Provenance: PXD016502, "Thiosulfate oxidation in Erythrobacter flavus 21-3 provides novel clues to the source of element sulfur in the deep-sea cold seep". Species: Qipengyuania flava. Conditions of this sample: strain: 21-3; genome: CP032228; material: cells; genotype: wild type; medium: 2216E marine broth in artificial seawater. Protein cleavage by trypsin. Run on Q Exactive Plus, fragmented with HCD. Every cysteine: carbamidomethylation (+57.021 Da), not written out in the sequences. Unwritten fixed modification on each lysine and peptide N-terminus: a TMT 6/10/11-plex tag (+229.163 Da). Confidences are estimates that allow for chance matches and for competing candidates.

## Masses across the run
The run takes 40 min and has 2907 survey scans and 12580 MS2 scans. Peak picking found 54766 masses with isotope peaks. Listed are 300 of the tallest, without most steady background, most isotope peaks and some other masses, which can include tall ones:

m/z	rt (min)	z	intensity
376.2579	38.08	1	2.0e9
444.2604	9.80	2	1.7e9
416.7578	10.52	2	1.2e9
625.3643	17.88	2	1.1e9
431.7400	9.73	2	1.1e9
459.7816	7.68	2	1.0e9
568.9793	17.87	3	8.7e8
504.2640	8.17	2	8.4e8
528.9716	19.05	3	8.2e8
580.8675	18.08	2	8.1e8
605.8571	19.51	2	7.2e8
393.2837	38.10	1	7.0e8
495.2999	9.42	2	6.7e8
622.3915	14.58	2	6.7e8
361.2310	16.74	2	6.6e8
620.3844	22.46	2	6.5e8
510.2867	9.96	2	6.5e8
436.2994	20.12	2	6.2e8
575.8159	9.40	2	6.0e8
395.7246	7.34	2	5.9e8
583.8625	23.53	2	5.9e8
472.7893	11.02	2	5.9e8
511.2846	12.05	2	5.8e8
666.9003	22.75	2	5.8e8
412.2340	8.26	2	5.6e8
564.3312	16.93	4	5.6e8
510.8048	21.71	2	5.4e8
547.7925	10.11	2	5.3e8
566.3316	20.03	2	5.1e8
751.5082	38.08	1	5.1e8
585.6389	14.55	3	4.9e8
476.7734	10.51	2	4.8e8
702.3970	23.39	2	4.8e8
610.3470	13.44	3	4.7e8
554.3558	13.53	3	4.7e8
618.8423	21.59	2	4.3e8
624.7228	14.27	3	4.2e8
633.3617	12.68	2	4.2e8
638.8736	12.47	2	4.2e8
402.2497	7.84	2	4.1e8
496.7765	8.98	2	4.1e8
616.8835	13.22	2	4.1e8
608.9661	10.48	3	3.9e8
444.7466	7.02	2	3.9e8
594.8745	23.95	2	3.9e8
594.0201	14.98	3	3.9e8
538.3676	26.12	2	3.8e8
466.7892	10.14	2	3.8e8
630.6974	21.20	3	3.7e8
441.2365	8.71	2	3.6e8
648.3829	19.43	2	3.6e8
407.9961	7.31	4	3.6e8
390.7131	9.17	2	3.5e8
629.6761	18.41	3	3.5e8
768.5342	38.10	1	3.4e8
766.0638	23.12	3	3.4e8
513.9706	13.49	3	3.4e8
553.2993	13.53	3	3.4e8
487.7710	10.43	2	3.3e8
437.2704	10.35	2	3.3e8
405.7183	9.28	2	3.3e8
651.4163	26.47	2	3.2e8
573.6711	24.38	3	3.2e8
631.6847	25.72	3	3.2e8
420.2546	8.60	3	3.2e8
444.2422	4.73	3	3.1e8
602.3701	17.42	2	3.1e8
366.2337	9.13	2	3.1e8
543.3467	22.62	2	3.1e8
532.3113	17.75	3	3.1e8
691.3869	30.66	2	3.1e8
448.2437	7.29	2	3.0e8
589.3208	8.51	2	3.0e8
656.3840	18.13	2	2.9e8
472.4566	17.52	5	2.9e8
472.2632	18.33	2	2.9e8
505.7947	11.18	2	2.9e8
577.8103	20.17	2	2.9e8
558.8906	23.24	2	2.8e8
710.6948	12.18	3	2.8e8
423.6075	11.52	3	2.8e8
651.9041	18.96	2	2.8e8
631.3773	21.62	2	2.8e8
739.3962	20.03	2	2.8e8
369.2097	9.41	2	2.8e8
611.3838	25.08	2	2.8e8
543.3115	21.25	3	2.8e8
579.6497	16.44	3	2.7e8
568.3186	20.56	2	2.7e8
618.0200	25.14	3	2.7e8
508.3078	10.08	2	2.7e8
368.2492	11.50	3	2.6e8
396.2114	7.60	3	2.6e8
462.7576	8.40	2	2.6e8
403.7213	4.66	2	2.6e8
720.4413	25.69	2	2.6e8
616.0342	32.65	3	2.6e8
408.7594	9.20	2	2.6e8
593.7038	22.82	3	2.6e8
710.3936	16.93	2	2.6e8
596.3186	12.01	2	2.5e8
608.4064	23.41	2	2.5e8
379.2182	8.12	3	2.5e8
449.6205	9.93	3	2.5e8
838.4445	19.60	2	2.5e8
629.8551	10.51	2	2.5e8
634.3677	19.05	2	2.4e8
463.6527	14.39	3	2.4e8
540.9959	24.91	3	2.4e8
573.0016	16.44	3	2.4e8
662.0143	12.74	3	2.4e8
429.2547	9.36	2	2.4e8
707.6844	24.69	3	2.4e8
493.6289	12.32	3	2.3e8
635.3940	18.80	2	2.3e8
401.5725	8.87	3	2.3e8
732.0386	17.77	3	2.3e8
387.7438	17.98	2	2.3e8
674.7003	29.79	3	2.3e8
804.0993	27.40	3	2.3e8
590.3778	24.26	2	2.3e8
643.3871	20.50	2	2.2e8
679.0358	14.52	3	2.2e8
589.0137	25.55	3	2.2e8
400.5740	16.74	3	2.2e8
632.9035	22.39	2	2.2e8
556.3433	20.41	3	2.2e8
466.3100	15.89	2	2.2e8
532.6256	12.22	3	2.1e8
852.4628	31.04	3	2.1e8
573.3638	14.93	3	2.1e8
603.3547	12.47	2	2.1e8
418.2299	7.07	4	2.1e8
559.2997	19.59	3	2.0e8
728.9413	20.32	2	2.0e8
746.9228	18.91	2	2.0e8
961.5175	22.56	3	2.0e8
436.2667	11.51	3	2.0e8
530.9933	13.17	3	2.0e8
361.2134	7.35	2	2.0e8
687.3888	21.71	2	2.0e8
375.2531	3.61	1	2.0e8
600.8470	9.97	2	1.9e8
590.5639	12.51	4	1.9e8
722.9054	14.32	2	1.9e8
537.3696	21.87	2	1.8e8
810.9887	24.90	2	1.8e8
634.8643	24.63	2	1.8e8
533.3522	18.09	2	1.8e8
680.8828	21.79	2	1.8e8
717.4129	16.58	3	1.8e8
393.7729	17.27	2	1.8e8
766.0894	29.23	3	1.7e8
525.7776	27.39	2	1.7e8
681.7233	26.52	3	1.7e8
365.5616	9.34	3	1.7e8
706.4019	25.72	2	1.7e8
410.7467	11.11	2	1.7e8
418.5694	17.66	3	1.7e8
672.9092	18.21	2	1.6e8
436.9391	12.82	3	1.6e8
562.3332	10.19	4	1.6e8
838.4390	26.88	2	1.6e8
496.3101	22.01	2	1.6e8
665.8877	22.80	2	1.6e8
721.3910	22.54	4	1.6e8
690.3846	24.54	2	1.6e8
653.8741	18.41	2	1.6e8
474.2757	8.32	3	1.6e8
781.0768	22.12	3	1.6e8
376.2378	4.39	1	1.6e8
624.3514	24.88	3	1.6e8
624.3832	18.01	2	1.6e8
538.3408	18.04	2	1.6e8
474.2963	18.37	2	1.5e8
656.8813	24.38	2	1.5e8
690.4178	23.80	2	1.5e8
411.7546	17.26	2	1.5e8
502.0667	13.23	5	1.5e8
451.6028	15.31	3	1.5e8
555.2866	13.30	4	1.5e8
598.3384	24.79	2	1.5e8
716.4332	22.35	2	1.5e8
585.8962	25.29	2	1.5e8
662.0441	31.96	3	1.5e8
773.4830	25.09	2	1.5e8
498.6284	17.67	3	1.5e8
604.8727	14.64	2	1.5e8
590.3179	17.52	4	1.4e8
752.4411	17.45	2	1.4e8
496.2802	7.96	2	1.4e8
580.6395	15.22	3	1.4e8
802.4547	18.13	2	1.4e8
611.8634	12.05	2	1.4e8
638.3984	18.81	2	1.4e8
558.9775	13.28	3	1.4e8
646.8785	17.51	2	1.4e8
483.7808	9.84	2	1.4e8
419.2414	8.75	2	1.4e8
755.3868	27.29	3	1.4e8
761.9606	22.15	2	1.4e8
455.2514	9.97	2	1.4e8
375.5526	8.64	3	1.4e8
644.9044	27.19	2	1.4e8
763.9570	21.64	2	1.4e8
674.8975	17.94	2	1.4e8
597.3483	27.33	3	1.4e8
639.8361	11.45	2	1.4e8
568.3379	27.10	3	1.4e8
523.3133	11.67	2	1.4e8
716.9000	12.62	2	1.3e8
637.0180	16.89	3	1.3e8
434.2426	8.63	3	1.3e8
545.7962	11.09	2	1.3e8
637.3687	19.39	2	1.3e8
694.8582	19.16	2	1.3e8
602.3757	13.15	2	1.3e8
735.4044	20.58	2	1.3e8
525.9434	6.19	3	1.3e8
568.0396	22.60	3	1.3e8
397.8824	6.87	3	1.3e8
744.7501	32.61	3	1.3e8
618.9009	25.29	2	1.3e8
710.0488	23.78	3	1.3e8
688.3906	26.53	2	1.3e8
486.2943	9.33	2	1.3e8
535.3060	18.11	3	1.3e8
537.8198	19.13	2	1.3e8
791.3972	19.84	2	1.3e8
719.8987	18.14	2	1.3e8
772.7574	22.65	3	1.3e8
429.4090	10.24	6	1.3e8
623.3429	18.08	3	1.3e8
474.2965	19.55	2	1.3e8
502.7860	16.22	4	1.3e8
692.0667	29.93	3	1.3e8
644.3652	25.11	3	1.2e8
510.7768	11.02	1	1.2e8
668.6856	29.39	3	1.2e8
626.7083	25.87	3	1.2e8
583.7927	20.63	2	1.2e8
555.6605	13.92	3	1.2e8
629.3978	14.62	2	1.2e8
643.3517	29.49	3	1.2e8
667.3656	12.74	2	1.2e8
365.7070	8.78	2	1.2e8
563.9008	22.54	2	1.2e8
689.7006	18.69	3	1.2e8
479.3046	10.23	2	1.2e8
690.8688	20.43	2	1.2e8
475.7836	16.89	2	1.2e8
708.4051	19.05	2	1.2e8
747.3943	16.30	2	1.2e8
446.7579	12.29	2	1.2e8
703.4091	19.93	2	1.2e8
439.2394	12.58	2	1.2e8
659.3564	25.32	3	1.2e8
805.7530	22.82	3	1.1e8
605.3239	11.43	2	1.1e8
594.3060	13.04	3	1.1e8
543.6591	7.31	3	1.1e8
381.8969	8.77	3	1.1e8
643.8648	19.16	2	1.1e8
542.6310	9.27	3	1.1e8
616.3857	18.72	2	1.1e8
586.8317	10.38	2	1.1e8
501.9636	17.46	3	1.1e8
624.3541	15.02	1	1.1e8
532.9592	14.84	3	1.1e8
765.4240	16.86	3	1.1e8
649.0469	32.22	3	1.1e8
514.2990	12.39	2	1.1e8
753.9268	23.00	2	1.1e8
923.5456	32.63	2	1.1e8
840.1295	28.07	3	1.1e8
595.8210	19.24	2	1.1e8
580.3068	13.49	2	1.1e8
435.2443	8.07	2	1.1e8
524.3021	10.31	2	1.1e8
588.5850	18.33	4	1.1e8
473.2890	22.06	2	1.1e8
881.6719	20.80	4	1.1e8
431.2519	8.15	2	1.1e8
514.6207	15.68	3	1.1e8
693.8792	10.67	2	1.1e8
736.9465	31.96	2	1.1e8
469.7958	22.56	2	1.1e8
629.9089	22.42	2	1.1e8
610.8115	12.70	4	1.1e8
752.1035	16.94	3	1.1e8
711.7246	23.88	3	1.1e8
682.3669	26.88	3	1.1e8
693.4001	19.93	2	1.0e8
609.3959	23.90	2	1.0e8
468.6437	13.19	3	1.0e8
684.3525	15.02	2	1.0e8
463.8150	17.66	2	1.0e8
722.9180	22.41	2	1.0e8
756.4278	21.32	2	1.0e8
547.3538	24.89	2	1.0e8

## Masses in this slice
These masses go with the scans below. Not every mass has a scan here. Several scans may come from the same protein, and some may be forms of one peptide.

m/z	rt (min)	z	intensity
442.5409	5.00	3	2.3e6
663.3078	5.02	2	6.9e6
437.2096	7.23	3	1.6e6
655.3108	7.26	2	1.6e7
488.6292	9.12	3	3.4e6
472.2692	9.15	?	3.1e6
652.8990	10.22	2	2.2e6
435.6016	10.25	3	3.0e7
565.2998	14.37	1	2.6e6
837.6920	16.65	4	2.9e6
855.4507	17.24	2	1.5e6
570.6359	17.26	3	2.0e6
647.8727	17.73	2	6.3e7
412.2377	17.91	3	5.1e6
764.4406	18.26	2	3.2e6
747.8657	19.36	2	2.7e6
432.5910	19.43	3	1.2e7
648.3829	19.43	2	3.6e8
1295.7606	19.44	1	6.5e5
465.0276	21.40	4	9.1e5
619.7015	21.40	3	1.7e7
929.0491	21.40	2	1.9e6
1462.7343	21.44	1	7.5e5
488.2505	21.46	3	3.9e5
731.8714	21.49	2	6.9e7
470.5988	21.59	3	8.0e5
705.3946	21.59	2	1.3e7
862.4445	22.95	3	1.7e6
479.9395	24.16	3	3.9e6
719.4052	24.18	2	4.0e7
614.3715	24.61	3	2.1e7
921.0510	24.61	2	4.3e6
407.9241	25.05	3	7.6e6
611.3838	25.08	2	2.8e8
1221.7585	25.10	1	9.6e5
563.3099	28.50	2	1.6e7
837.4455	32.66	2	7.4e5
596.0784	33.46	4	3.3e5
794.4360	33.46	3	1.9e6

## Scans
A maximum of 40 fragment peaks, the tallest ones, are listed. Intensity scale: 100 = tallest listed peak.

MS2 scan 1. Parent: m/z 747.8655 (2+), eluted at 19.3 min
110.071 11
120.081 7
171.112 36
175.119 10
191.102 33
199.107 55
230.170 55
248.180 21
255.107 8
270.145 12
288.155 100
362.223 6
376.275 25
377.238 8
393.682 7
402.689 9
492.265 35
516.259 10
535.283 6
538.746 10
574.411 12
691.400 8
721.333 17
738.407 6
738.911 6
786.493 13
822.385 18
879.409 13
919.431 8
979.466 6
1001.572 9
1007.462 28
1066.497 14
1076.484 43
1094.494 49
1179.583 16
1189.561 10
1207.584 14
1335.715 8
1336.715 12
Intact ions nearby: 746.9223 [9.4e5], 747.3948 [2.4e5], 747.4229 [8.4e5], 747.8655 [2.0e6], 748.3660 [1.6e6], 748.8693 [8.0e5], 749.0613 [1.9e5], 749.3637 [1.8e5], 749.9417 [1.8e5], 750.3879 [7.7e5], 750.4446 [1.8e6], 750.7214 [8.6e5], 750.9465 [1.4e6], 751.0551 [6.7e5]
Leading candidate: DW[+31.9898]GTTGQSIPTA (strong, 85%); or another sequence or form (very weak, 15%)
Source protein: Probable transaldolase (fsa, A0A5P6NDR4, Qipengyuania flava)
Fragment annotation: y3+ 288.155, int PT 199.107, whole tag 230.170, b8+ 1094.494, b8-H2O+ 1076.484, int PT-CO 171.112, y2+ 191.102, b7+ 1007.462, b5+ 822.385, b4+ 721.333, a9+ 1179.583, b9+ 1207.584, a8+ 1066.497, b6+ 879.409, y3-H2O+ 270.145, b9-H2O+ 1189.561, a7+ 979.466

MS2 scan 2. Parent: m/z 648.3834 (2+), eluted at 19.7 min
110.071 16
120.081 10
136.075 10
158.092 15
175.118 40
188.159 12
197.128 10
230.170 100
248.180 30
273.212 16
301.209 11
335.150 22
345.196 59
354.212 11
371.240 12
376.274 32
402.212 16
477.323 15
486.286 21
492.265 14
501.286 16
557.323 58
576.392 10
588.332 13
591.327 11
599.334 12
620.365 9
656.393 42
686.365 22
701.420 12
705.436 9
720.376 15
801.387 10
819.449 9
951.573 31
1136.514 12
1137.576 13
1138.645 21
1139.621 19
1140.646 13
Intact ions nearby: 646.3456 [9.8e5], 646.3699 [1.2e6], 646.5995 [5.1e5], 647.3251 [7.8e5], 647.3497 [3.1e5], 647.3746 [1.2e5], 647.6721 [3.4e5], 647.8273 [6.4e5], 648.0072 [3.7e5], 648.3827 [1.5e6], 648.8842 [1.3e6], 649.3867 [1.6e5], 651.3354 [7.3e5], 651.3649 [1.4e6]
Leading candidate: DFVEVTK (very strong, 99%)
Source protein: Probable transaldolase (fsa, A0A5P6NDR4, Qipengyuania flava)
Fragment annotation: whole tag 230.170, b1+ 345.196, y1+ 376.274, y6+ 951.573, b4+ 720.376, y2+ 477.323, b2+ 492.265, b3+ 591.327, y3+ 576.392, F immonium 120.081, y4+ 705.436, b5+ 819.449

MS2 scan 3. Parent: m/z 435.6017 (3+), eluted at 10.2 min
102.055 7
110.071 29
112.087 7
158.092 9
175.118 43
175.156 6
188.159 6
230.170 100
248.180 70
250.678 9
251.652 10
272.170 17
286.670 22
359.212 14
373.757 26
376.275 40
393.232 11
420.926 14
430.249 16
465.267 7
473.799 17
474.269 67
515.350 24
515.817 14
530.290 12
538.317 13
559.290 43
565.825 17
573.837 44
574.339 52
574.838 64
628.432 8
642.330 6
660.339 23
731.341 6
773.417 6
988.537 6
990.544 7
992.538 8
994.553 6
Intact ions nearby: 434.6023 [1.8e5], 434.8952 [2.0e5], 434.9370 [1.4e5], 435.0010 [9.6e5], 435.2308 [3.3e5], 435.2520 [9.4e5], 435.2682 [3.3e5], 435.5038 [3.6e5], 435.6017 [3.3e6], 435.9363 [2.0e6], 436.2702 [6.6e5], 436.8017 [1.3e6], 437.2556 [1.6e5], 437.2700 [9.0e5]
Leading candidate: EAETLRK (very strong, 99%)
Source protein: Probable transaldolase (fsa, A0A5P6NDR4, Qipengyuania flava)
Fragment annotation: whole tag 230.170, b3+ 559.290, y1+ 376.275, y4++ 373.757, y2-NH3+ 515.350, b4+ 660.339, y6++ 473.799, b2+ 430.249, b1+ 359.212, y3-NH3+ 628.432, R-NH3 immonium 112.087, E immonium 102.055, b6++ 465.267, b4-H2O+ 642.330, b5+ 773.417

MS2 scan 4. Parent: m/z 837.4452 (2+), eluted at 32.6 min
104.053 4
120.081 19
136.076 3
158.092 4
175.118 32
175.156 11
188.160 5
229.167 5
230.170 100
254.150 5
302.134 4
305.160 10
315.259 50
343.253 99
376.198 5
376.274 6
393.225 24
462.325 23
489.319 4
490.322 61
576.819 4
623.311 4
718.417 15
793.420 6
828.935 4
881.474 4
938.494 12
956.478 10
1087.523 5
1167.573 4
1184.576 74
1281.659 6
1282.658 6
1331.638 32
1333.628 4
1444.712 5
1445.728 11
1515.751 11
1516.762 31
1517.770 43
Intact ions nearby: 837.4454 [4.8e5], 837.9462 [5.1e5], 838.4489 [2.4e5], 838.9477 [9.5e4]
Leading candidate: LFPMYGLTEAFR (very strong, 99%)
Source protein: Acyl-CoA ligase (AMP-forming), exosortase A system-associated (D0Y83_11635, A0A5P6NCV7, Qipengyuania flava)
Fragment annotation: whole tag 230.170, b1+ 343.253, y10+ 1184.576, b2+ 490.322, a1+ 315.259, y1+ 175.118, y11+ 1331.638, y3+ 393.225, a2+ 462.325, F immonium 120.081, b4+ 718.417, b6+ 938.494, y8+ 956.478, y2-NH3+ 305.160, y7+ 793.420, b9+ 13C 1282.658, b9+ 1281.659, y9+ 1087.523, y3-NH3+ 376.198, b5+ 881.474, y1-NH3+ 158.092, y5+ 623.311, prec-NH3++ 828.935, M immonium 104.053, int TEA 302.134, Y immonium 136.076

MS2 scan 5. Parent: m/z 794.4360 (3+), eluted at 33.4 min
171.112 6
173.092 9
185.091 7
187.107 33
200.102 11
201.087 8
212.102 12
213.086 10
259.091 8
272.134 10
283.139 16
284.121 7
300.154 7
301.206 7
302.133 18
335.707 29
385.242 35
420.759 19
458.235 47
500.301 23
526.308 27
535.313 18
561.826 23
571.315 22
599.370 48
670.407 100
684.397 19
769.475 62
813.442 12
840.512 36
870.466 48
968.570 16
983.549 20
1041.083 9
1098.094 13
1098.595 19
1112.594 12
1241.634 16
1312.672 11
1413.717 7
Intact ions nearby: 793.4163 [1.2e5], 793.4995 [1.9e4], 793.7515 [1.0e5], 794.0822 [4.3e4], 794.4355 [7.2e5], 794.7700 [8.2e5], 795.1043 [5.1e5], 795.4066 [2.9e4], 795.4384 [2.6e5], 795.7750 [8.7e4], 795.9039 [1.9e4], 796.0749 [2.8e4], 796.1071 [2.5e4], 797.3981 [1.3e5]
Leading candidate: AAGAVAVAQTAEELGELIRDPA (very strong, 99%)
Source protein: HAD family hydrolase (D0Y83_06750, A0A5P6NAE6, Qipengyuania flava)
Fragment annotation: b6+ 670.407, b7+ 769.475, b5+ 599.370, y8+ 870.466, y4+ 458.235, b8+ 840.512, y2+ 187.107, b4+ 500.301, y5+ 571.315, y9+ 983.549, y6+ 684.397, b20++ 13C 1098.595, y3+ 302.133, b9+ 968.570, y11+ 1241.634, b20++ 1098.094, y7+ 813.442, y10+ 1112.594, y12+ 1312.672, int AQ 200.102, int RD 272.134, int DP 213.086, int TA 173.092, int EE 259.091, int AE 201.087, int DP-CO 185.091, y3-H2O+ 284.121, y13+ 1413.717, int ELG 300.154, b1+ 301.206, int AV 171.112

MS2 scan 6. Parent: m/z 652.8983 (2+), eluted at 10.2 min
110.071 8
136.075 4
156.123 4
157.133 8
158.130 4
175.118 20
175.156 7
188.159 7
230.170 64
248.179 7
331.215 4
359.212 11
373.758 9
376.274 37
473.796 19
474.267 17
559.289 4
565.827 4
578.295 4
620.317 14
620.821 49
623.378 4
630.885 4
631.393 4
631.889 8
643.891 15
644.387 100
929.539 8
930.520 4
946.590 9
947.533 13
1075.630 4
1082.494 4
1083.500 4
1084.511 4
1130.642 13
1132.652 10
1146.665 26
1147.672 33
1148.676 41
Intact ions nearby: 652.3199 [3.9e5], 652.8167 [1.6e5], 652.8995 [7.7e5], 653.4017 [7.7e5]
The same neutral mass as scan 3, in a different charge state and at about the same time. Shared peaks include scan 3's b1+, b3+, y1+, y4++ and y6++.
Leading candidate: EAETLRK (moderate, 75%); or another sequence or form (very weak, 25%)
Source protein: Probable transaldolase (fsa, A0A5P6NDR4, Qipengyuania flava), if the peptide is right
Fragment annotation: prec-NH3++ 644.387, whole tag 230.170, y1+ 376.274, y6++ 473.796, prec-H2O++ 643.891, b1+ 359.212, y6+ 946.590, y4++ 373.758, b3+ 559.289, a1+ 331.215

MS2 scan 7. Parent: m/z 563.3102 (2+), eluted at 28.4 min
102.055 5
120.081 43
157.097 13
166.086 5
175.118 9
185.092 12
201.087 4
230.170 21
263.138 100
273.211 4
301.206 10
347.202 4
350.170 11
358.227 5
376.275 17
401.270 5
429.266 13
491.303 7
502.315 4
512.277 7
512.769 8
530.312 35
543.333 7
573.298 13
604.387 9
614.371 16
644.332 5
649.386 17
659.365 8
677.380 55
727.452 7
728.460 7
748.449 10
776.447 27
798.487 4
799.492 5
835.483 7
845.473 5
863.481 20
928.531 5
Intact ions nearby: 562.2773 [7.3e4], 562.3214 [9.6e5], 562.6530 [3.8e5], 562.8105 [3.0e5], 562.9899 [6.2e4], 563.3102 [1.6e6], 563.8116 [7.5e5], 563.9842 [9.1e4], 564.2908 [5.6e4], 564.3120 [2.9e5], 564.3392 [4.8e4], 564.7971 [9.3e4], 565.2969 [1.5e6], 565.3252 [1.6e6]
Leading candidate: AGATFVSPF (very strong, 99%)
Source protein: Probable transaldolase (fsa, A0A5P6NDR4, Qipengyuania flava)
Fragment annotation: y2+ 263.138, b5+ 677.380, F immonium 120.081, b4+ 530.312, b6+ 776.447, whole tag 230.170, b7+ 863.481, a5+ 649.386, b3+ 429.266, int SP-CO 157.097, int SP 185.092, y3+ 350.170, b1+ 301.206, a6+ 748.449, b5-H2O+ 659.365, a7+ 835.483, b7-H2O+ 845.473, y1+ 166.086, b2+ 358.227, a3+ 401.270, a1+ 273.211, a4+ 502.315

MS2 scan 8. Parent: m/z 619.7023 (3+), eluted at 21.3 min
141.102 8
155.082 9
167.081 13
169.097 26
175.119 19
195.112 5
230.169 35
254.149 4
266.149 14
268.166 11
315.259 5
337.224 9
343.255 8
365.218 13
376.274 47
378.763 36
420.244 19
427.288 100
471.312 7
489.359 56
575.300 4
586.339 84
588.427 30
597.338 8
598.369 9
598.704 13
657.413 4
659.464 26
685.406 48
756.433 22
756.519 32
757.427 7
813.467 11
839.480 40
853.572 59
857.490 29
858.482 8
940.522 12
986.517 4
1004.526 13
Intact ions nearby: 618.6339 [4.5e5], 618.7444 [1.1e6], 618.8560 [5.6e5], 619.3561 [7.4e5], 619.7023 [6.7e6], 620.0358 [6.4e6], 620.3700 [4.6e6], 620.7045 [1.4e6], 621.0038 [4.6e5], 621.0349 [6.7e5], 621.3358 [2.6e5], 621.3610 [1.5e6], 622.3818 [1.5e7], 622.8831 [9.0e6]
Leading candidate: IGADVATM[+15.9949]PPAVIK (very strong, 99%)
Source protein: Probable transaldolase (fsa, A0A5P6NDR4, Qipengyuania flava)
Fragment annotation: y6++ 427.288, b4+ 586.339, y6+ 853.572, y2+ 489.359, b5+ 685.406, y1+ 376.274, b7-H2O+ 839.480, y5++ 378.763, whole tag 230.169, y5+ 756.519, y3+ 588.427, b7+ 857.490, int PA 169.097, y4+ 659.464, int PPA 266.149, prec-CH4SO+++ 13C 598.704, int PPAV 365.218, b8+ 1004.526, b8-CH4SO+ 940.522, int PAV 268.166, prec-CH4SO+++ 598.369, b1+ 343.255, int PA-CO 141.102, b3+ 471.312, int PP 195.112, a1+ 315.259, b8-H2O+ 986.517, a5+ 657.413

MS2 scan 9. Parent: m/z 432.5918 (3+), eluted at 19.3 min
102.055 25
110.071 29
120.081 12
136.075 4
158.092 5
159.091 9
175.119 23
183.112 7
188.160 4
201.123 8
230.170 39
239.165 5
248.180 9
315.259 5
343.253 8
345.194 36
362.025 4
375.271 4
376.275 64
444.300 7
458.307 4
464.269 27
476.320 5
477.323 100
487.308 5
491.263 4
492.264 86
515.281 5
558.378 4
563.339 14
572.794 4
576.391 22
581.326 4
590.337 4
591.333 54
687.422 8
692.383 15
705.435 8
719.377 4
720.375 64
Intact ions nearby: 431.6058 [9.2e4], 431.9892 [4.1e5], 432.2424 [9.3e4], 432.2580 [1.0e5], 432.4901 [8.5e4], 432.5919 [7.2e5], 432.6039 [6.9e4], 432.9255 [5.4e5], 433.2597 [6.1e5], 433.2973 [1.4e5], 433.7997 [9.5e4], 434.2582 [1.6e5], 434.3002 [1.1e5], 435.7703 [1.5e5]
The same neutral mass as scan 2, at another charge and at about the same time. The peaks in common include that scan's b1+, b2+, b3+, b4+, y1+, y2+, y3+ and y4+.
Leading candidate: DFVEVTK (very strong, 99%)
Source protein: Probable transaldolase (fsa, A0A5P6NDR4, Qipengyuania flava)
Fragment annotation: y2+ 477.323, b2+ 492.264, b4+ 720.375, y1+ 376.275, b3+ 591.333, whole tag 230.170, b1+ 345.194, a2+ 464.269, E immonium 102.055, y3+ 576.391, a4+ 692.383, a3+ 563.339, F immonium 120.081, y4+ 705.435, y4-H2O+ 687.422, int VT 201.123, int VT-H2O 183.112, y2++ 239.165, y3-H2O+ 558.378

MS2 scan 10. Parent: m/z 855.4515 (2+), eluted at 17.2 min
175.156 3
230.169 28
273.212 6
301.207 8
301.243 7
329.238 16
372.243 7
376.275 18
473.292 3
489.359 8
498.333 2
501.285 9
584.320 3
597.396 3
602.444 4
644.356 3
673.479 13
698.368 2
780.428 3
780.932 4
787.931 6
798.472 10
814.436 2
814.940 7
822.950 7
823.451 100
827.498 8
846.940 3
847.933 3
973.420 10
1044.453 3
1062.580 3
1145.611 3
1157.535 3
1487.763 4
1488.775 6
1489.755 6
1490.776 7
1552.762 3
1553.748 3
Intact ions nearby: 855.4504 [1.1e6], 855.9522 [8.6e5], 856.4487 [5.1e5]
Leading candidate: AAEM[+15.9949]NCDALLK (very strong, 99%)
Source protein: Uridylate kinase (pyrH, A0A3T1CHP2, Qipengyuania flava)
Fragment annotation: prec-CH4SO++ 823.451, whole tag 230.169, y1+ 376.275, y4+ 673.479, b7-CH4SO+ 973.420, b3+ 501.285, b1+ 301.207, y2+ 489.359, b2+ 372.243, a1+ 273.212, y3+ 602.444, prec-NH3++ 846.940, y8-CH4SO+ 1145.611, y7+ 1062.580, b8-CH4SO+ 1044.453, b4-CH4SO+ 584.320, a3+ 473.292, b5-CH4SO+ 698.368

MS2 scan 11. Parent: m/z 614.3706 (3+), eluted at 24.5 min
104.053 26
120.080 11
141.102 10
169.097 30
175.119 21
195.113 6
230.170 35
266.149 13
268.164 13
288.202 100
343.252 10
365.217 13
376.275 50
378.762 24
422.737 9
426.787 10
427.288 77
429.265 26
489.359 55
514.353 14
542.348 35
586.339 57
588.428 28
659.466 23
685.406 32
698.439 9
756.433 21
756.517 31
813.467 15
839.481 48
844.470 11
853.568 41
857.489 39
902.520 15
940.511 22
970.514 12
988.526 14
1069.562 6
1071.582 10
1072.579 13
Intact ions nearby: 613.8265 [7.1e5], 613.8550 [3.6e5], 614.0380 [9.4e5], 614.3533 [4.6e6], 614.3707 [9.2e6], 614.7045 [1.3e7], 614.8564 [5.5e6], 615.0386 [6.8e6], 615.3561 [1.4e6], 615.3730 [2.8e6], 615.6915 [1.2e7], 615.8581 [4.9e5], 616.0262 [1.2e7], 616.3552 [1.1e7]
Compared with scan 8, the neutral mass is about 16.00 Da lighter. Recurring here: scan 8's y1+, y2+, y3+, y4+, y5+, y5++, y6+ and y6++. Shifted by that mass: scan 8's b8+ to 988.526.
Leading candidate: IGADVATMPPAVIK (very strong, 99%)
Source protein: Probable transaldolase (fsa, A0A5P6NDR4, Qipengyuania flava)
Fragment annotation: y6++ 427.288, b4+ 586.339, y2+ 489.359, y1+ 376.275, b7-H2O+ 839.481, y6+ 853.568, b7+ 857.489, whole tag 230.170, b5+ 685.406, y5+ 756.517, int PA 169.097, y3+ 588.428, M immonium 104.053, y5++ 378.762, y4+ 659.466, b8+ 988.526, int PPA 266.149, int PAV 268.164, int PPAV 365.217, b8-H2O+ 970.514, int PA-CO 141.102, b1+ 343.252, int PP 195.113

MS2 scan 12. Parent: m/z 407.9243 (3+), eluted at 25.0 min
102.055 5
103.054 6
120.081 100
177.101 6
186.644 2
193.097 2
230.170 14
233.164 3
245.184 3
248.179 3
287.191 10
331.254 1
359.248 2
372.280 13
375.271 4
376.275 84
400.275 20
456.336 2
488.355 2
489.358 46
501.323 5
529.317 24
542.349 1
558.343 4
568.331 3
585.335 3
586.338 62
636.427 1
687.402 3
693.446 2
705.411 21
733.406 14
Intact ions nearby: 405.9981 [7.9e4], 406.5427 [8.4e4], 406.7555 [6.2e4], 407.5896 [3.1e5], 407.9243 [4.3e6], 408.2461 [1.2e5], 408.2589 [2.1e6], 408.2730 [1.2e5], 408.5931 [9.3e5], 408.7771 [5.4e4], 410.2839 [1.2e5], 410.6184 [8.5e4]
Leading candidate: GIEGFLK (very strong, 99%)
Source protein: Probable transaldolase (fsa, A0A5P6NDR4, Qipengyuania flava)
Fragment annotation: F immonium 120.081, y1+ 376.275, b4+ 586.338, y2+ 489.358, b3+ 529.317, a5+ 705.411, b2+ 400.275, whole tag 230.170, b5+ 733.406, a2+ 372.280, b1+ 287.191, E immonium 102.055, a3+ 501.323, a4+ 558.343, b4-H2O+ 568.331, y2++ 245.184, y4+ 693.446, y1-NH3+ 359.248, y3+ 636.427

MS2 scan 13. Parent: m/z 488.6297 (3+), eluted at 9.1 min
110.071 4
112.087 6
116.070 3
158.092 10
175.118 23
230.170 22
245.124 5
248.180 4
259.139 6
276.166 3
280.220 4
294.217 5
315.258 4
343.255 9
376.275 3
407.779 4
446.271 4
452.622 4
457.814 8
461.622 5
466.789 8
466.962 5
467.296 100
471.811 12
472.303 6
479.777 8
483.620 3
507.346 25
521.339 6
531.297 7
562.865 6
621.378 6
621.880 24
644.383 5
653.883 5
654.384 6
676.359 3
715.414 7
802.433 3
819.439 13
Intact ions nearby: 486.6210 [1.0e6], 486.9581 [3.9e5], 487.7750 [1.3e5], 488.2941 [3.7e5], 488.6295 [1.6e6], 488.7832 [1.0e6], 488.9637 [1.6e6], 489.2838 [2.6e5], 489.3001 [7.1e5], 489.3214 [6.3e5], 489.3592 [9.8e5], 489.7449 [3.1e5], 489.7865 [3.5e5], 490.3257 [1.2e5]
Leading candidate: KINQVM[+15.9949]TR (very strong, 99%)
Source protein: General secretion pathway protein (D0Y83_11605, A0A3T1CJ40, Qipengyuania flava)
Fragment annotation: prec-CH4SO+++ 467.296, y1+ 175.118, whole tag 230.170, b4++ 471.811, y1-NH3+ 158.092, y2-NH3+ 259.139, R-NH3 immonium 112.087, b5++ 521.339, b1++ 294.217, b3++ 407.779, y2+ 276.166

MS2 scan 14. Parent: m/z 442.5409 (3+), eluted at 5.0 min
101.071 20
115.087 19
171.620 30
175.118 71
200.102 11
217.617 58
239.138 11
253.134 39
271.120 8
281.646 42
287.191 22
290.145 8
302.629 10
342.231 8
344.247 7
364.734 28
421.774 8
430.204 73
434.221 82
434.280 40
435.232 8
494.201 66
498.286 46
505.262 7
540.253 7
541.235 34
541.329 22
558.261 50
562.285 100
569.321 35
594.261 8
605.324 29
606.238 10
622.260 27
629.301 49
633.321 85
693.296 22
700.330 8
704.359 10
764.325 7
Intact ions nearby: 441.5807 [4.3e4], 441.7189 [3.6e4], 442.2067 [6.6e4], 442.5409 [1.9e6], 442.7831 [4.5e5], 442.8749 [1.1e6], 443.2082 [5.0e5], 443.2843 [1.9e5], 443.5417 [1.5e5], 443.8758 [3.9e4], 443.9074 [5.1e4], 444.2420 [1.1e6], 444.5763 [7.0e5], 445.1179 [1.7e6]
Leading candidate: GM[+15.9949]AGAAQGM[+15.9949]DR (very strong, 99%)
Source protein: Uridylate kinase (pyrH, A0A3T1CHP2, Qipengyuania flava)
Fragment annotation: b4+ 562.285, b5+ 633.321, b2+ 434.221, y4-CH4SO+ 430.204, y1+ 175.118, y4+ 494.201, y5-CH4SO+ 558.261, y6-CH4SO+ 629.301, b4-CH4SO+ 498.286, b5-CH4SO+ 569.321, a5+ 605.324, y5+ 622.260, y6+ 693.296, b1+ 287.191, Q immonium 101.071, int AQ 200.102, b6+ 704.359, y5-H2O++ 302.629, y2+ 290.145, y7-CH4SO+ 700.330, y7+ 764.325, b3+ 505.262

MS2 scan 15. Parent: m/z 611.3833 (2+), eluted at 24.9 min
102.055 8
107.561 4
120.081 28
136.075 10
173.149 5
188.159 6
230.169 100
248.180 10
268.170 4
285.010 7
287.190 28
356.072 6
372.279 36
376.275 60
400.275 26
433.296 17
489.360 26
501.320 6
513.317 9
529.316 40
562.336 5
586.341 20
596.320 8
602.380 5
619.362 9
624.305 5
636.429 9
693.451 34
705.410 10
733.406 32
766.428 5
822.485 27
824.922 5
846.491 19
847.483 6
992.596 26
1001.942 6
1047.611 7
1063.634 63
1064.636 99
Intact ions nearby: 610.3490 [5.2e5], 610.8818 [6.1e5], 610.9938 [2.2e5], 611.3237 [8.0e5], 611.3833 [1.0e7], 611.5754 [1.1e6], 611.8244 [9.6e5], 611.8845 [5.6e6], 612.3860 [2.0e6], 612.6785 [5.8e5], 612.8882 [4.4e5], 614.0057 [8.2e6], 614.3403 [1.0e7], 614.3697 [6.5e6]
Same neutral mass as scan 12, at another charge and at about the same time. Shared peaks include that scan's b2+, b3+, b4+, b5+, y1+, y2+, y3+ and y4+.
Leading candidate: GIEGFLK (very strong, 99%)
Source protein: Probable transaldolase (fsa, A0A5P6NDR4, Qipengyuania flava)
Fragment annotation: whole tag 230.169, y1+ 376.275, b3+ 529.316, a2+ 372.279, y4+ 693.451, b5+ 733.406, F immonium 120.081, b1+ 287.190, y5+ 822.485, b2+ 400.275, y2+ 489.360, b4+ 586.341, b6+ 846.491, a5+ 705.410, y3+ 636.429, E immonium 102.055, a3+ 501.320, prec-H2O++ 602.380

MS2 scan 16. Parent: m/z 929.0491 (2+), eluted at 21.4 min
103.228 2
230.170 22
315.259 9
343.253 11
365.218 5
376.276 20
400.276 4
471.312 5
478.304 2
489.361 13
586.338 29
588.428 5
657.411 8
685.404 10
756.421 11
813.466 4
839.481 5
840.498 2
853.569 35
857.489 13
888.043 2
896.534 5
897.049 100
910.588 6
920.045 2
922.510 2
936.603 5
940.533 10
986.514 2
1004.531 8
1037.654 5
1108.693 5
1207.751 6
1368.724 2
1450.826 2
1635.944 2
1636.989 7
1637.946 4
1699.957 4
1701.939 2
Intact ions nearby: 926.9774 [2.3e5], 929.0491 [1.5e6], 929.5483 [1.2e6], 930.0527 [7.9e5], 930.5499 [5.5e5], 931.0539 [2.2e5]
Same neutral mass as scan 8, in a different charge state and at about the same time. Shared peaks include scan 8's b4+, b5+, b7+, b8+, y1+, y2+, y3+ and y6+.
Leading candidate: IGADVATM[+15.9949]PPAVIK (very strong, 99%)
Source protein: Probable transaldolase (fsa, A0A5P6NDR4, Qipengyuania flava)
Fragment annotation: prec-CH4SO++ 897.049, y6+ 853.569, b4+ 586.338, whole tag 230.170, y1+ 376.276, b7+ 857.489, y2+ 489.361, b1+ 343.253, b5+ 685.404, b8-CH4SO+ 940.533, a1+ 315.259, a5+ 657.411, b8+ 1004.531, y10-CH4SO+ 1207.751, y7-CH4SO+ 936.603, y8-CH4SO+ 1037.654, int PPAV 365.218, b3+ 471.312, y9-CH4SO+ 1108.693, b7-H2O+ 839.481, y3+ 588.428, b2+ 400.276, int PPAVI 478.304, b8-H2O+ 986.514, prec-H2O++ 920.045, b12+ 1368.724

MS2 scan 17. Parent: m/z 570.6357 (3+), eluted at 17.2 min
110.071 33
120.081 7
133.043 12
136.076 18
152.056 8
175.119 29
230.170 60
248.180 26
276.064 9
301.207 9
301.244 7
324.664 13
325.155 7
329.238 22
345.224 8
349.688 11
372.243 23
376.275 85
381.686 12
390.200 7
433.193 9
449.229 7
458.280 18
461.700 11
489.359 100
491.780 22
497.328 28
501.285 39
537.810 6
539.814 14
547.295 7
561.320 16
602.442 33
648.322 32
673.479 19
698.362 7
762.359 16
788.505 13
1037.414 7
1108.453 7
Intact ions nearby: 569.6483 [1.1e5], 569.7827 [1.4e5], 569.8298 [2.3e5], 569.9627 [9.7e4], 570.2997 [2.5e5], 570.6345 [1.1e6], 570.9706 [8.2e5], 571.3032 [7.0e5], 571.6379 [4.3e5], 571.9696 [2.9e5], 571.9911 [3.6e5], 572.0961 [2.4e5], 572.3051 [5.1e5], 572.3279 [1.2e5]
The same neutral mass as scan 10, in a different charge state and at about the same time. The peaks in common include scan 10's b1+, b2+, b3+, y1+, y2+, y3+ and y4+.
Leading candidate: AAEM[+15.9949]NCDALLK (very strong, 99%)
Source protein: Uridylate kinase (pyrH, A0A3T1CHP2, Qipengyuania flava)
Fragment annotation: y2+ 489.359, y1+ 376.275, whole tag 230.170, b3+ 501.285, y3+ 602.442, b4+ 648.322, b2+ 372.243, y4+ 673.479, b5+ 762.359, y5+ 788.505, C(cam) immonium 133.043, int CD 276.064, b1+ 301.207, b7+ 1037.414, b5-CH4SO+ 698.362, b8+ 1108.453

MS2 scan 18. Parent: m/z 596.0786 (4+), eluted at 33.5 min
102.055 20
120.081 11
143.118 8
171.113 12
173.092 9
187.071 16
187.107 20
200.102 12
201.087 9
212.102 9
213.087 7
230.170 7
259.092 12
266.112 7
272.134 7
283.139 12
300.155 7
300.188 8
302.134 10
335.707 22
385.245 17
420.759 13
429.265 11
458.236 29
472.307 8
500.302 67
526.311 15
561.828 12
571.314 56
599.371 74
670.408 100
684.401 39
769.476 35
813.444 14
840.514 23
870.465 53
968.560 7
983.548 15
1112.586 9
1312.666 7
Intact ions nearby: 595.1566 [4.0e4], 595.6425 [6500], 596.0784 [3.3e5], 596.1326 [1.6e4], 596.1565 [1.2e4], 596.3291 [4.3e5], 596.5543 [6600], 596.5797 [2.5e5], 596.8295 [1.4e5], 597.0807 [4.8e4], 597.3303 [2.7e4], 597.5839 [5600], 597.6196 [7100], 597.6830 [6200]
The same neutral mass as scan 5, in a different charge state and at about the same time. Shared peaks include that scan's y4+, y5+, y6+, y7+, y8+, y9+, y10+ and y12+.
Leading candidate: AAGAVAVAQTAEELGELIRDPA (very strong, 99%)
Source protein: HAD family hydrolase (D0Y83_06750, A0A5P6NAE6, Qipengyuania flava)
Fragment annotation: b6+ 670.408, b5+ 599.371, b4+ 500.302, y5+ 571.314, y8+ 870.465, y6+ 684.401, b7+ 769.476, y4+ 458.236, b8+ 840.514, y2+ 187.107, E immonium 102.055, int GE 187.071, y9+ 983.548, y7+ 813.444, int EE 259.092, int AV 171.113, int AQ 200.102, b3+ 429.265, y3+ 302.134, int TA 173.092, int AE 201.087, y10+ 1112.586, a4+ 472.307, int AV-CO 143.118, int RD 272.134, b9+ 968.560, int ELG 300.155, int DP 213.087, y12+ 1312.666, whole tag 230.170

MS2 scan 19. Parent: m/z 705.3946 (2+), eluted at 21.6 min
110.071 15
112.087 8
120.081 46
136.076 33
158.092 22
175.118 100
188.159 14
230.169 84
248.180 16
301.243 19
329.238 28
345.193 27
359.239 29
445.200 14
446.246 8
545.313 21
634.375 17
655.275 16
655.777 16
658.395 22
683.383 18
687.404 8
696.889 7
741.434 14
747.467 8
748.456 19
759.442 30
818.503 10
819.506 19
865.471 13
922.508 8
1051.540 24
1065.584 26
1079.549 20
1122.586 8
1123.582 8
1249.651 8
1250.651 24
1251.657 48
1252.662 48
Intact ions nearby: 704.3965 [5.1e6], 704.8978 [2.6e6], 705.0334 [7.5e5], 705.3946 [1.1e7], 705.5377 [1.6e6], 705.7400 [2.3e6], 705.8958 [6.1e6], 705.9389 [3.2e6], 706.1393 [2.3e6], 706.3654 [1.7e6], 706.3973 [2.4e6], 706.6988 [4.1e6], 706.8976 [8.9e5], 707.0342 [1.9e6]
Leading candidate: DTVLTYEALR (very strong, 99%)
Source protein: Acyl-CoA ligase (AMP-forming), exosortase A system-associated (D0Y83_11635, A0A5P6NCV7, Qipengyuania flava)
Fragment annotation: y1+ 175.118, whole tag 230.169, Y immonium 136.076, b5+ 759.442, y3+ 359.239, b1+ 345.193, y9+ 1065.584, b7+ 1051.540, b4+ 658.395, y1-NH3+ 158.092, b3+ 545.313, b5-H2O+ 741.434, y7+ 865.471, b2+ 446.246, R-NH3 immonium 112.087, b8+ 1122.586, b8+ 13C 1123.582, b6+ 922.508, prec-NH3++ 696.889

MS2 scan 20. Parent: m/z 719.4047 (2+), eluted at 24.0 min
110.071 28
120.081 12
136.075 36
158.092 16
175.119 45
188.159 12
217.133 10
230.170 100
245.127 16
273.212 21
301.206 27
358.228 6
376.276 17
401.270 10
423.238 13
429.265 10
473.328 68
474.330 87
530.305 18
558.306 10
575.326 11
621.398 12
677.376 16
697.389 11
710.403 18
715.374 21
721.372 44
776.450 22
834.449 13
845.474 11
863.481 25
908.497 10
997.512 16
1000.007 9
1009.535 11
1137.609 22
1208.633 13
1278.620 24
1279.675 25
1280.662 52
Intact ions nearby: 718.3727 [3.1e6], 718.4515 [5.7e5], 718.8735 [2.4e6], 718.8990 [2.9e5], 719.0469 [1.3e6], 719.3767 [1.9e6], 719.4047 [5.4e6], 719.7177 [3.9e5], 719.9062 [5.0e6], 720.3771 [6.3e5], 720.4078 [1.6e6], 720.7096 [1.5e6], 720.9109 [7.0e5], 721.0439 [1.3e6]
Compared with scan 7, this peptide measures about 312.19 Da heavier. The peaks in common include scan 7's b1+, b2+, b3+, b5+, b6+ and b7+. Moved by the same mass: that scan's y2+ to 575.326 (y5+ here).
Leading candidate: AGATFVSPFVGR (very strong, 99%)
Source protein: Probable transaldolase (fsa, A0A5P6NDR4, Qipengyuania flava)
Fragment annotation: whole tag 230.170, y1+ 175.119, b1+ 301.206, b7+ 863.481, y11+ 1137.609, b6+ 776.450, a1+ 273.212, prec-H2O++ 710.403, b5+ 677.376, y1-NH3+ 158.092, F immonium 120.081, y5+ 575.326, y9+ 1009.535, b7-H2O+ 845.474, y5-NH3+ 558.306, y8+ 908.497, a3+ 401.270, b3+ 429.265, b2+ 358.228

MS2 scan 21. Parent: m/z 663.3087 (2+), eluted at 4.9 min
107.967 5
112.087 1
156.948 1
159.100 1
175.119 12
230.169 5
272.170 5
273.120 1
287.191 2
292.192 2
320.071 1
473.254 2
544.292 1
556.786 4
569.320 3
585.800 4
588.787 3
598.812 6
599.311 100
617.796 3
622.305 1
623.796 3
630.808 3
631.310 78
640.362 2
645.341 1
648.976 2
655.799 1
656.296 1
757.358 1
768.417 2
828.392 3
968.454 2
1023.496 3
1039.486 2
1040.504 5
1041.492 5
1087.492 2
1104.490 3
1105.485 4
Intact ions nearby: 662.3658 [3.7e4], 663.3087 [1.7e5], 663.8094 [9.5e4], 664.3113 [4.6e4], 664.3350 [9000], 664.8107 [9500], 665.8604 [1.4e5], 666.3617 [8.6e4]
Leading candidate: GM[+15.9949]AGAAQGM[+15.9949]DR (weak, 60%); or another sequence or form (weak, 40%)
Source protein: Uridylate kinase (pyrH, A0A3T1CHP2, Qipengyuania flava), if the peptide is right
Fragment annotation: prec-CH4SO++ 631.310, y1+ 175.119, whole tag 230.169, y9-CH4SO+ 828.392, b5-CH4SO+ 569.320, b7-CH4SO+ 768.417, b6-CH4SO+ 640.362, b1+ 287.191, R-NH3 immonium 112.087, y8-CH4SO+ 757.358, y2-NH3+ 273.120

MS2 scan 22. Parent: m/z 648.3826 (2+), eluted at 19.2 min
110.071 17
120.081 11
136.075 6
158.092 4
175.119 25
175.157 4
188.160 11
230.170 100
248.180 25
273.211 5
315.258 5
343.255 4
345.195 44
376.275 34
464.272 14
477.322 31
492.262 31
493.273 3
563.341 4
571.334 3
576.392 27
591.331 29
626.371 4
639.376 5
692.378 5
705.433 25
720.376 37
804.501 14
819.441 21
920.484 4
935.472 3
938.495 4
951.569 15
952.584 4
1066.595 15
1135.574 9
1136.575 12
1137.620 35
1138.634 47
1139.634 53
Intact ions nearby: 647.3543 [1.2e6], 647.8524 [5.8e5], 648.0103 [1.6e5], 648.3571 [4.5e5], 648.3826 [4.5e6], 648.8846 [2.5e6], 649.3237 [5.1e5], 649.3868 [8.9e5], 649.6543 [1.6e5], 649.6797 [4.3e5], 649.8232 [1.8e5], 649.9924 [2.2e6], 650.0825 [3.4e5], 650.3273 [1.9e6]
Same precursor as scan 2. Recurring here: scan 2's b3+, b4+, b5+, y1+, y2+, y3+, y4+ and y6+.
Leading candidate: DFVEVTK (very strong, 99%)
Source protein: Probable transaldolase (fsa, A0A5P6NDR4, Qipengyuania flava)
Fragment annotation: whole tag 230.170, b1+ 345.195, b4+ 720.376, y1+ 376.275, y2+ 477.322, b2+ 492.262, b3+ 591.331, y3+ 576.392, y4+ 705.433, b5+ 819.441, y6+ 951.569, a2+ 464.272, y5+ 804.501, F immonium 120.081, a4+ 692.378, prec-H2O++ 639.376, b6+ 920.484, a3+ 563.341

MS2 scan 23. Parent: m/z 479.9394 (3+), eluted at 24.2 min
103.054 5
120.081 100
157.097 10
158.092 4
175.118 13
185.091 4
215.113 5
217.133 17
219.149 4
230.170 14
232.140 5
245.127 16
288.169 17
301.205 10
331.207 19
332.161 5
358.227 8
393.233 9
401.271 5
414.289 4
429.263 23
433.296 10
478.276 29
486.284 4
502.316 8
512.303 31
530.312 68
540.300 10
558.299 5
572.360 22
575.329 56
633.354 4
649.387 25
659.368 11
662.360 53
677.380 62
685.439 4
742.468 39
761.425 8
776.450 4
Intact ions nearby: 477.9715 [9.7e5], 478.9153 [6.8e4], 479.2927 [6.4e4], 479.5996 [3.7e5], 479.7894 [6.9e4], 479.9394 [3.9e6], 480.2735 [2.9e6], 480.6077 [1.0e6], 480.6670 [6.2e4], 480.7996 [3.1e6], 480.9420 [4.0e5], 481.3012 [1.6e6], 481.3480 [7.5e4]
The same neutral mass as scan 20, at another charge and at about the same time. Shared peaks include that scan's b1+, b2+, b3+, b5+, b6+, y1+ and y5+.
Leading candidate: AGATFVSPFVGR (very strong, 99%)
Source protein: Probable transaldolase (fsa, A0A5P6NDR4, Qipengyuania flava)
Fragment annotation: F immonium 120.081, b4+ 530.312, b5+ 677.380, y5+ 575.329, y6+ 662.360, b4-H2O+ 512.303, y4+ 478.276, a5+ 649.387, b3+ 429.263, y3+ 331.207, y5++ 288.169, int PF-CO 217.133, int PF 245.127, whole tag 230.170, y1+ 175.118, b5-H2O+ 659.368, int VG 157.097, b1+ 301.205, a4+ 502.316, y7+ 761.425, b2+ 358.227, int SPF 332.161, y2-NH3+ 215.113, y5-NH3+ 558.299, y2+ 232.140, a3+ 401.271, y1-NH3+ 158.092, b6+ 776.450, int SP 185.091

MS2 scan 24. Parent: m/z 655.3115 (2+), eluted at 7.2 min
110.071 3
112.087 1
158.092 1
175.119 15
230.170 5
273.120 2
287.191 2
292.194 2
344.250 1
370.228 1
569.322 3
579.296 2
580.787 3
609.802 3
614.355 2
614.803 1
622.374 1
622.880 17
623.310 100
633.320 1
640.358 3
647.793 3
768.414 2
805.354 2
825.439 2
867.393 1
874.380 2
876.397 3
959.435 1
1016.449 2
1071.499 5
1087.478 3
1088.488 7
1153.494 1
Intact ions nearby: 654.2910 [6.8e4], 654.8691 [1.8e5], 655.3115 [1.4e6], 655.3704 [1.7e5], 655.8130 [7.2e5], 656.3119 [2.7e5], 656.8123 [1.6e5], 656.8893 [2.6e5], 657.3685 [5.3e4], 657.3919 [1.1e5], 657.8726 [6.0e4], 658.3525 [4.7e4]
Relative to scan 14, the neutral mass is about 15.99 Da lighter. The peaks in common include that scan's b1+, b5+ and y1+.
Leading candidate: GM[+15.9949]AGAAQGMDR (strong, 90%)
Source protein: Uridylate kinase (pyrH, A0A3T1CHP2, Qipengyuania flava)
Fragment annotation: prec-CH4SO++ 623.310, y1+ 175.119, whole tag 230.170, b10-CH4SO+ 1071.499, y9+ 876.397, b6-CH4SO+ 640.358, b5-CH4SO+ 569.322, y2-NH3+ 273.120, b7-CH4SO+ 768.414, b8-CH4SO+ 825.439, y8+ 805.354, b1+ 287.191, b2-CH4SO+ 370.228, y1-NH3+ 158.092, R-NH3 immonium 112.087, y10-CH4SO+ 959.435, b5+ 633.320

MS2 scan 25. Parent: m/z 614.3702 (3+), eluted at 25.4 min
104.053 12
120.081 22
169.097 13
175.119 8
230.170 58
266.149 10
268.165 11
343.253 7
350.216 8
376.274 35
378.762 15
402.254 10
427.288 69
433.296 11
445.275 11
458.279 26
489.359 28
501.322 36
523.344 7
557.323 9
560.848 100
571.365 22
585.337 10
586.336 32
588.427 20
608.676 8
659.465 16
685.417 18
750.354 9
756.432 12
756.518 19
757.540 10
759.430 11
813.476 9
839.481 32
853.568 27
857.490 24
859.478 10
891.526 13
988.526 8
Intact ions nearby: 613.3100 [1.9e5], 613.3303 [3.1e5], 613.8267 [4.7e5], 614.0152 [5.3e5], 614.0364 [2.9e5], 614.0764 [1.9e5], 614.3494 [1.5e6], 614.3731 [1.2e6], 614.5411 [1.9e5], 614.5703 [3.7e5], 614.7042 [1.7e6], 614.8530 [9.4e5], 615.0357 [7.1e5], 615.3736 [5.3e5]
Same precursor as scan 11. Recurring here: scan 11's y1+, y2+, y3+, y4+, y5+, y5++, y6+ and y6++.
Leading candidate: IGADVATMPPAVIK (very strong, 99%)
Source protein: Probable transaldolase (fsa, A0A5P6NDR4, Qipengyuania flava)
Fragment annotation: y6++ 427.288, whole tag 230.170, y1+ 376.274, b4+ 586.336, b7-H2O+ 839.481, y2+ 489.359, y6+ 853.568, b7+ 857.490, y3+ 588.427, y5+ 756.518, y4+ 659.465, y5++ 378.762, int PA 169.097, M immonium 104.053, int PAV 268.165, int PPA 266.149, b8+ 988.526, b1+ 343.253

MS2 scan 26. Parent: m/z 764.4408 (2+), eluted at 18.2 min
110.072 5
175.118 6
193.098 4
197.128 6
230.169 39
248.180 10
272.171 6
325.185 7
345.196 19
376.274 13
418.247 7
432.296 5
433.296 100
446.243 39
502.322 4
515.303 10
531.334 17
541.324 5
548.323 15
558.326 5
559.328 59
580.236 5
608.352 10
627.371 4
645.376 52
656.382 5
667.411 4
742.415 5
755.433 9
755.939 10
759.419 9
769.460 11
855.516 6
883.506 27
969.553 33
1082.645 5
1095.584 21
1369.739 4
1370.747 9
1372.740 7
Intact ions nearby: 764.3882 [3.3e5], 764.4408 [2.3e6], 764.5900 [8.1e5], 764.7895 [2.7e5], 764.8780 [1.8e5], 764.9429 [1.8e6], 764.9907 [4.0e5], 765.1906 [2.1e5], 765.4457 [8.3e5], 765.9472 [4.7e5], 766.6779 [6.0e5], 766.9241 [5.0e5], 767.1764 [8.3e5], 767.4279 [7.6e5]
Leading candidate: DTLPLNPN[+0.9840]GK (very strong, 99%)
Source protein: Acyl-CoA ligase (AMP-forming), exosortase A system-associated (D0Y83_11635, A0A5P6NCV7, Qipengyuania flava)
Fragment annotation: y2+ 433.296, b3+ 559.328, y4+ 645.376, whole tag 230.169, b2+ 446.243, y7+ 969.553, b6+ 883.506, b8+ 1095.584, b1+ 345.196, a3+ 531.334, y3+ 548.323, y1+ 376.274, b5+ 769.460, prec-H2O++ 13C 755.939, prec-H2O++ 755.433, y5+ 759.419, a2+ 418.247, int PLN 325.185, a6+ 855.516, b4+ 656.382, y8+ 1082.645

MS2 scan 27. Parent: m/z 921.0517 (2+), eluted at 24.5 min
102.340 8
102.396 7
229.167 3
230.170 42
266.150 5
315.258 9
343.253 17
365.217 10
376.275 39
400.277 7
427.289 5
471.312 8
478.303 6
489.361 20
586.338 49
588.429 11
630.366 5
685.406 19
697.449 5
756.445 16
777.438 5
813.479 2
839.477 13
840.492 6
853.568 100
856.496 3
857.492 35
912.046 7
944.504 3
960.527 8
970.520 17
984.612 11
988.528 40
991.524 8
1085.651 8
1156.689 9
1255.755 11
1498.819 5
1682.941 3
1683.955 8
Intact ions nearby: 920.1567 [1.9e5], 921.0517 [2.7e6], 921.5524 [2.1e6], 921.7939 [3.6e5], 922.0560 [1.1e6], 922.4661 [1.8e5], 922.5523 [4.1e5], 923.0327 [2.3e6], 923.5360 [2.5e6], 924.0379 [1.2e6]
Same neutral mass as scan 25, at another charge. The peaks in common include scan 25's b1+, b4+, b7+, b8+, y1+, y2+, y3+ and y6+.
Leading candidate: IGADVATMPPAVIK (very strong, 99%)
Source protein: Probable transaldolase (fsa, A0A5P6NDR4, Qipengyuania flava)
Fragment annotation: y6+ 853.568, b4+ 586.338, whole tag 230.170, b8+ 988.528, y1+ 376.275, b7+ 857.492, y2+ 489.361, b5+ 685.406, b8-H2O+ 970.520, b1+ 343.253, b6+ 756.445, b7-H2O+ 839.477, y10+ 1255.755, y3+ 588.429, y7+ 984.612, int PPAV 365.217, y9+ 1156.689, a1+ 315.258, y8+ 1085.651, b3+ 471.312, prec-H2O++ 912.046, b2+ 400.277, int PPAVI 478.303, int PPA 266.150

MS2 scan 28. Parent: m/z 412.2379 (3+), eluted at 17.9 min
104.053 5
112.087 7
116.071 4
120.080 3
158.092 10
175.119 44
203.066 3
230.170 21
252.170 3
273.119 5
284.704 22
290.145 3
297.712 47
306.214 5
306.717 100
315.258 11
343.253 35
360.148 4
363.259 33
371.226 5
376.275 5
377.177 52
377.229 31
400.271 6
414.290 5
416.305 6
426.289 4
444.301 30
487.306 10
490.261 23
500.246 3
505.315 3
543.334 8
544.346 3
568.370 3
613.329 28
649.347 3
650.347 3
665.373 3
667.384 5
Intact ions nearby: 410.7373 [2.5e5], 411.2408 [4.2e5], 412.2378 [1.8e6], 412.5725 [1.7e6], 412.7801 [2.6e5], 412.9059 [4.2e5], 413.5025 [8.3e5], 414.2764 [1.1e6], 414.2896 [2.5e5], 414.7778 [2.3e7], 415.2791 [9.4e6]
Leading candidate: unidentified

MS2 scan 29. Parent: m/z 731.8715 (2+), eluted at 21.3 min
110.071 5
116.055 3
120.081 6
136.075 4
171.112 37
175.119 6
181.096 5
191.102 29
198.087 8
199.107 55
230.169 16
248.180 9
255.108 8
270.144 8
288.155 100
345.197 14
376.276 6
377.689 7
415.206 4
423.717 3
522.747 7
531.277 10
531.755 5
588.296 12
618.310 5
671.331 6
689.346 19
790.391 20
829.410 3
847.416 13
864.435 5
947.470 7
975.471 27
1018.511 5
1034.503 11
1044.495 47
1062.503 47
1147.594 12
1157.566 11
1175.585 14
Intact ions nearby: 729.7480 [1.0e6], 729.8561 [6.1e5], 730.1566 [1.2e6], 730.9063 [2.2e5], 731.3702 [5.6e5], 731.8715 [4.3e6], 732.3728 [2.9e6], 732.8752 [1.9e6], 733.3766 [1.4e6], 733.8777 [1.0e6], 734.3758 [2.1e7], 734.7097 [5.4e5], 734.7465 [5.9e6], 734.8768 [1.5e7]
Compared with scan 1, the neutral mass is about 31.99 Da lighter. Recurring here: scan 1's y2+ and y3+. Moved by the same mass: scan 1's b4+ to 689.346, b5+ to 790.391, b6+ to 847.416, b7+ to 975.471, b8+ to 1062.503.
Leading candidate: DWGTTGQSIPTA (very strong, 99%)
Source protein: Probable transaldolase (fsa, A0A5P6NDR4, Qipengyuania flava)
Fragment annotation: y3+ 288.155, int PT 199.107, b8+ 1062.503, b8-H2O+ 1044.495, int PT-CO 171.112, y2+ 191.102, b7+ 975.471, b5+ 790.391, b4+ 689.346, whole tag 230.169, b1+ 345.197, b9+ 1175.585, b6+ 847.416, a9+ 1147.594, b3+ 588.296, a8+ 1034.503, b9-H2O+ 1157.566, b2+ 531.277, y3-H2O+ 270.144, a7+ 947.470, b4-H2O+ 671.331, int PT-H2O 181.096

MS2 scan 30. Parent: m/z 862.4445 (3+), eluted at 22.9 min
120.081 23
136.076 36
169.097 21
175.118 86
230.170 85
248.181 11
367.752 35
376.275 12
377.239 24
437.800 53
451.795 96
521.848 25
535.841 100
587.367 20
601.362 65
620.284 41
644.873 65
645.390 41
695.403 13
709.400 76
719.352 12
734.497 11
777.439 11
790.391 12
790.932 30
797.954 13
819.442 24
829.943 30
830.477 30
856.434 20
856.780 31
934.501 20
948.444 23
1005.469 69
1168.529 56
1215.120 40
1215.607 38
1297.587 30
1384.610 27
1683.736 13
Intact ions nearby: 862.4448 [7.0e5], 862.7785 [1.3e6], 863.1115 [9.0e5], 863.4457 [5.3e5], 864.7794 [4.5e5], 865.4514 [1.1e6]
Leading candidate: FKPAPAMSEYGGTAVWSGDR (very strong, 99%)
Source protein: Acyl-CoA ligase (AMP-forming), exosortase A system-associated (D0Y83_11635, A0A5P6NCV7, Qipengyuania flava)
Fragment annotation: b6++ 535.841, b4++ 451.795, y1+ 175.118, whole tag 230.170, b9++ 709.400, y10+ 1005.469, b7++ 601.362, b8++ 644.873, y11+ 1168.529, y5+ 620.284, Y immonium 136.076, b2++ 367.752, prec-NH3+++ 856.780, b10++ 790.932, y12+ 1297.587, y13+ 1384.610, b11++ 819.442, b1+ 377.239, F immonium 120.081, y9+ 948.444, int PA 169.097, prec-H2O+++ 856.434, y16+ 1683.736, y7+ 790.391, y6+ 719.352, b2+ 734.497

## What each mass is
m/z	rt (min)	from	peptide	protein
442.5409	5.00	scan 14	GM[+15.9949]AGAAQGM[+15.9949]DR	pyrH
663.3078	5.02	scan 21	GM[+15.9949]AGAAQGM[+15.9949]DR (uncertain)	pyrH, if the peptide is right
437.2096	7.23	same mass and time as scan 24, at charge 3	GM[+15.9949]AGAAQGMDR	pyrH
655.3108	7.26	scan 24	GM[+15.9949]AGAAQGMDR	pyrH
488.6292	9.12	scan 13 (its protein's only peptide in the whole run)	KINQVM[+15.9949]TR	General secretion pathway protein (A0A3T1CJ40) (rests on one peptide)
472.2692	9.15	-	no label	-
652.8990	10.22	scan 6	EAETLRK (uncertain)	fsa, if the peptide is right
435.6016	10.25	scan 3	EAETLRK	fsa
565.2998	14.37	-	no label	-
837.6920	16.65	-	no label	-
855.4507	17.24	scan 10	AAEM[+15.9949]NCDALLK	pyrH
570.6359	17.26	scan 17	AAEM[+15.9949]NCDALLK	pyrH
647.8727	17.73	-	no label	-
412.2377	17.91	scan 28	no label	-
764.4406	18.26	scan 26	DTLPLNPN[+0.9840]GK	Acyl-CoA ligase (AMP-forming), exosortase A system-associated (A0A5P6NCV7)
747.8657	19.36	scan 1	DW[+31.9898]GTTGQSIPTA	fsa
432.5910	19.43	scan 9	DFVEVTK	fsa
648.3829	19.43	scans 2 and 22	DFVEVTK	fsa
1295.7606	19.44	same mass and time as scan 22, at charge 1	DFVEVTK	fsa
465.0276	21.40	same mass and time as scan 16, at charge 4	IGADVATM[+15.9949]PPAVIK	fsa
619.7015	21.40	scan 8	IGADVATM[+15.9949]PPAVIK	fsa
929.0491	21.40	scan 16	IGADVATM[+15.9949]PPAVIK	fsa
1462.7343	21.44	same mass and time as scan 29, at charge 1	DWGTTGQSIPTA	fsa
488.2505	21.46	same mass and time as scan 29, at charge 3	DWGTTGQSIPTA	fsa
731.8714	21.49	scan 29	DWGTTGQSIPTA	fsa
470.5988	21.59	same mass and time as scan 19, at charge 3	DTVLTYEALR	Acyl-CoA ligase (AMP-forming), exosortase A system-associated (A0A5P6NCV7)
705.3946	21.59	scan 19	DTVLTYEALR	Acyl-CoA ligase (AMP-forming), exosortase A system-associated (A0A5P6NCV7)
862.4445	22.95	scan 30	FKPAPAMSEYGGTAVWSGDR	Acyl-CoA ligase (AMP-forming), exosortase A system-associated (A0A5P6NCV7)
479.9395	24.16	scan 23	AGATFVSPFVGR	fsa
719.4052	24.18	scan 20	AGATFVSPFVGR	fsa
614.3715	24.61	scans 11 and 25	IGADVATMPPAVIK	fsa
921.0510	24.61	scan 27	IGADVATMPPAVIK	fsa
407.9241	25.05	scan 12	GIEGFLK	fsa
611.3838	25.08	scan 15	GIEGFLK	fsa
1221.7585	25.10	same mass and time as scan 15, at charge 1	GIEGFLK	fsa
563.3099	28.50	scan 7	AGATFVSPF	fsa
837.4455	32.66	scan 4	LFPMYGLTEAFR	Acyl-CoA ligase (AMP-forming), exosortase A system-associated (A0A5P6NCV7)
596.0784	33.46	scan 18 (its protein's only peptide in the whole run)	AAGAVAVAQTAEELGELIRDPA	HAD family hydrolase (A0A5P6NAE6) (rests on one peptide)
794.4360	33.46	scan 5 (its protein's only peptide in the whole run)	AAGAVAVAQTAEELGELIRDPA	HAD family hydrolase (A0A5P6NAE6) (rests on one peptide)

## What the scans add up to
- Scans 1, 2, 3, 7, 8, 9, 11, 12, 15, 16, 20, 22, 23, 25, 27 and 29: 7 peptides of Probable transaldolase (fsa, A0A5P6NDR4, Qipengyuania flava). These scans cover residues 38-44, 69-75, 121-132, 178-191 and 202-220 of its 220 residues. Scan 6 may belong here too.
- Scans 4, 19, 26 and 30: 4 peptides of Acyl-CoA ligase (AMP-forming), exosortase A system-associated (D0Y83_11635, A0A5P6NCV7, Qipengyuania flava). These scans cover residues 28-37, 293-304, 369-388 and 484-493 of its 505 residues.
- Scans 10, 14, 17 and 24: 2 peptides of Uridylate kinase (pyrH, A0A3T1CHP2, Qipengyuania flava). These scans cover residues 60-70 and 150-160 of its 238 residues. Scan 21 may belong here too.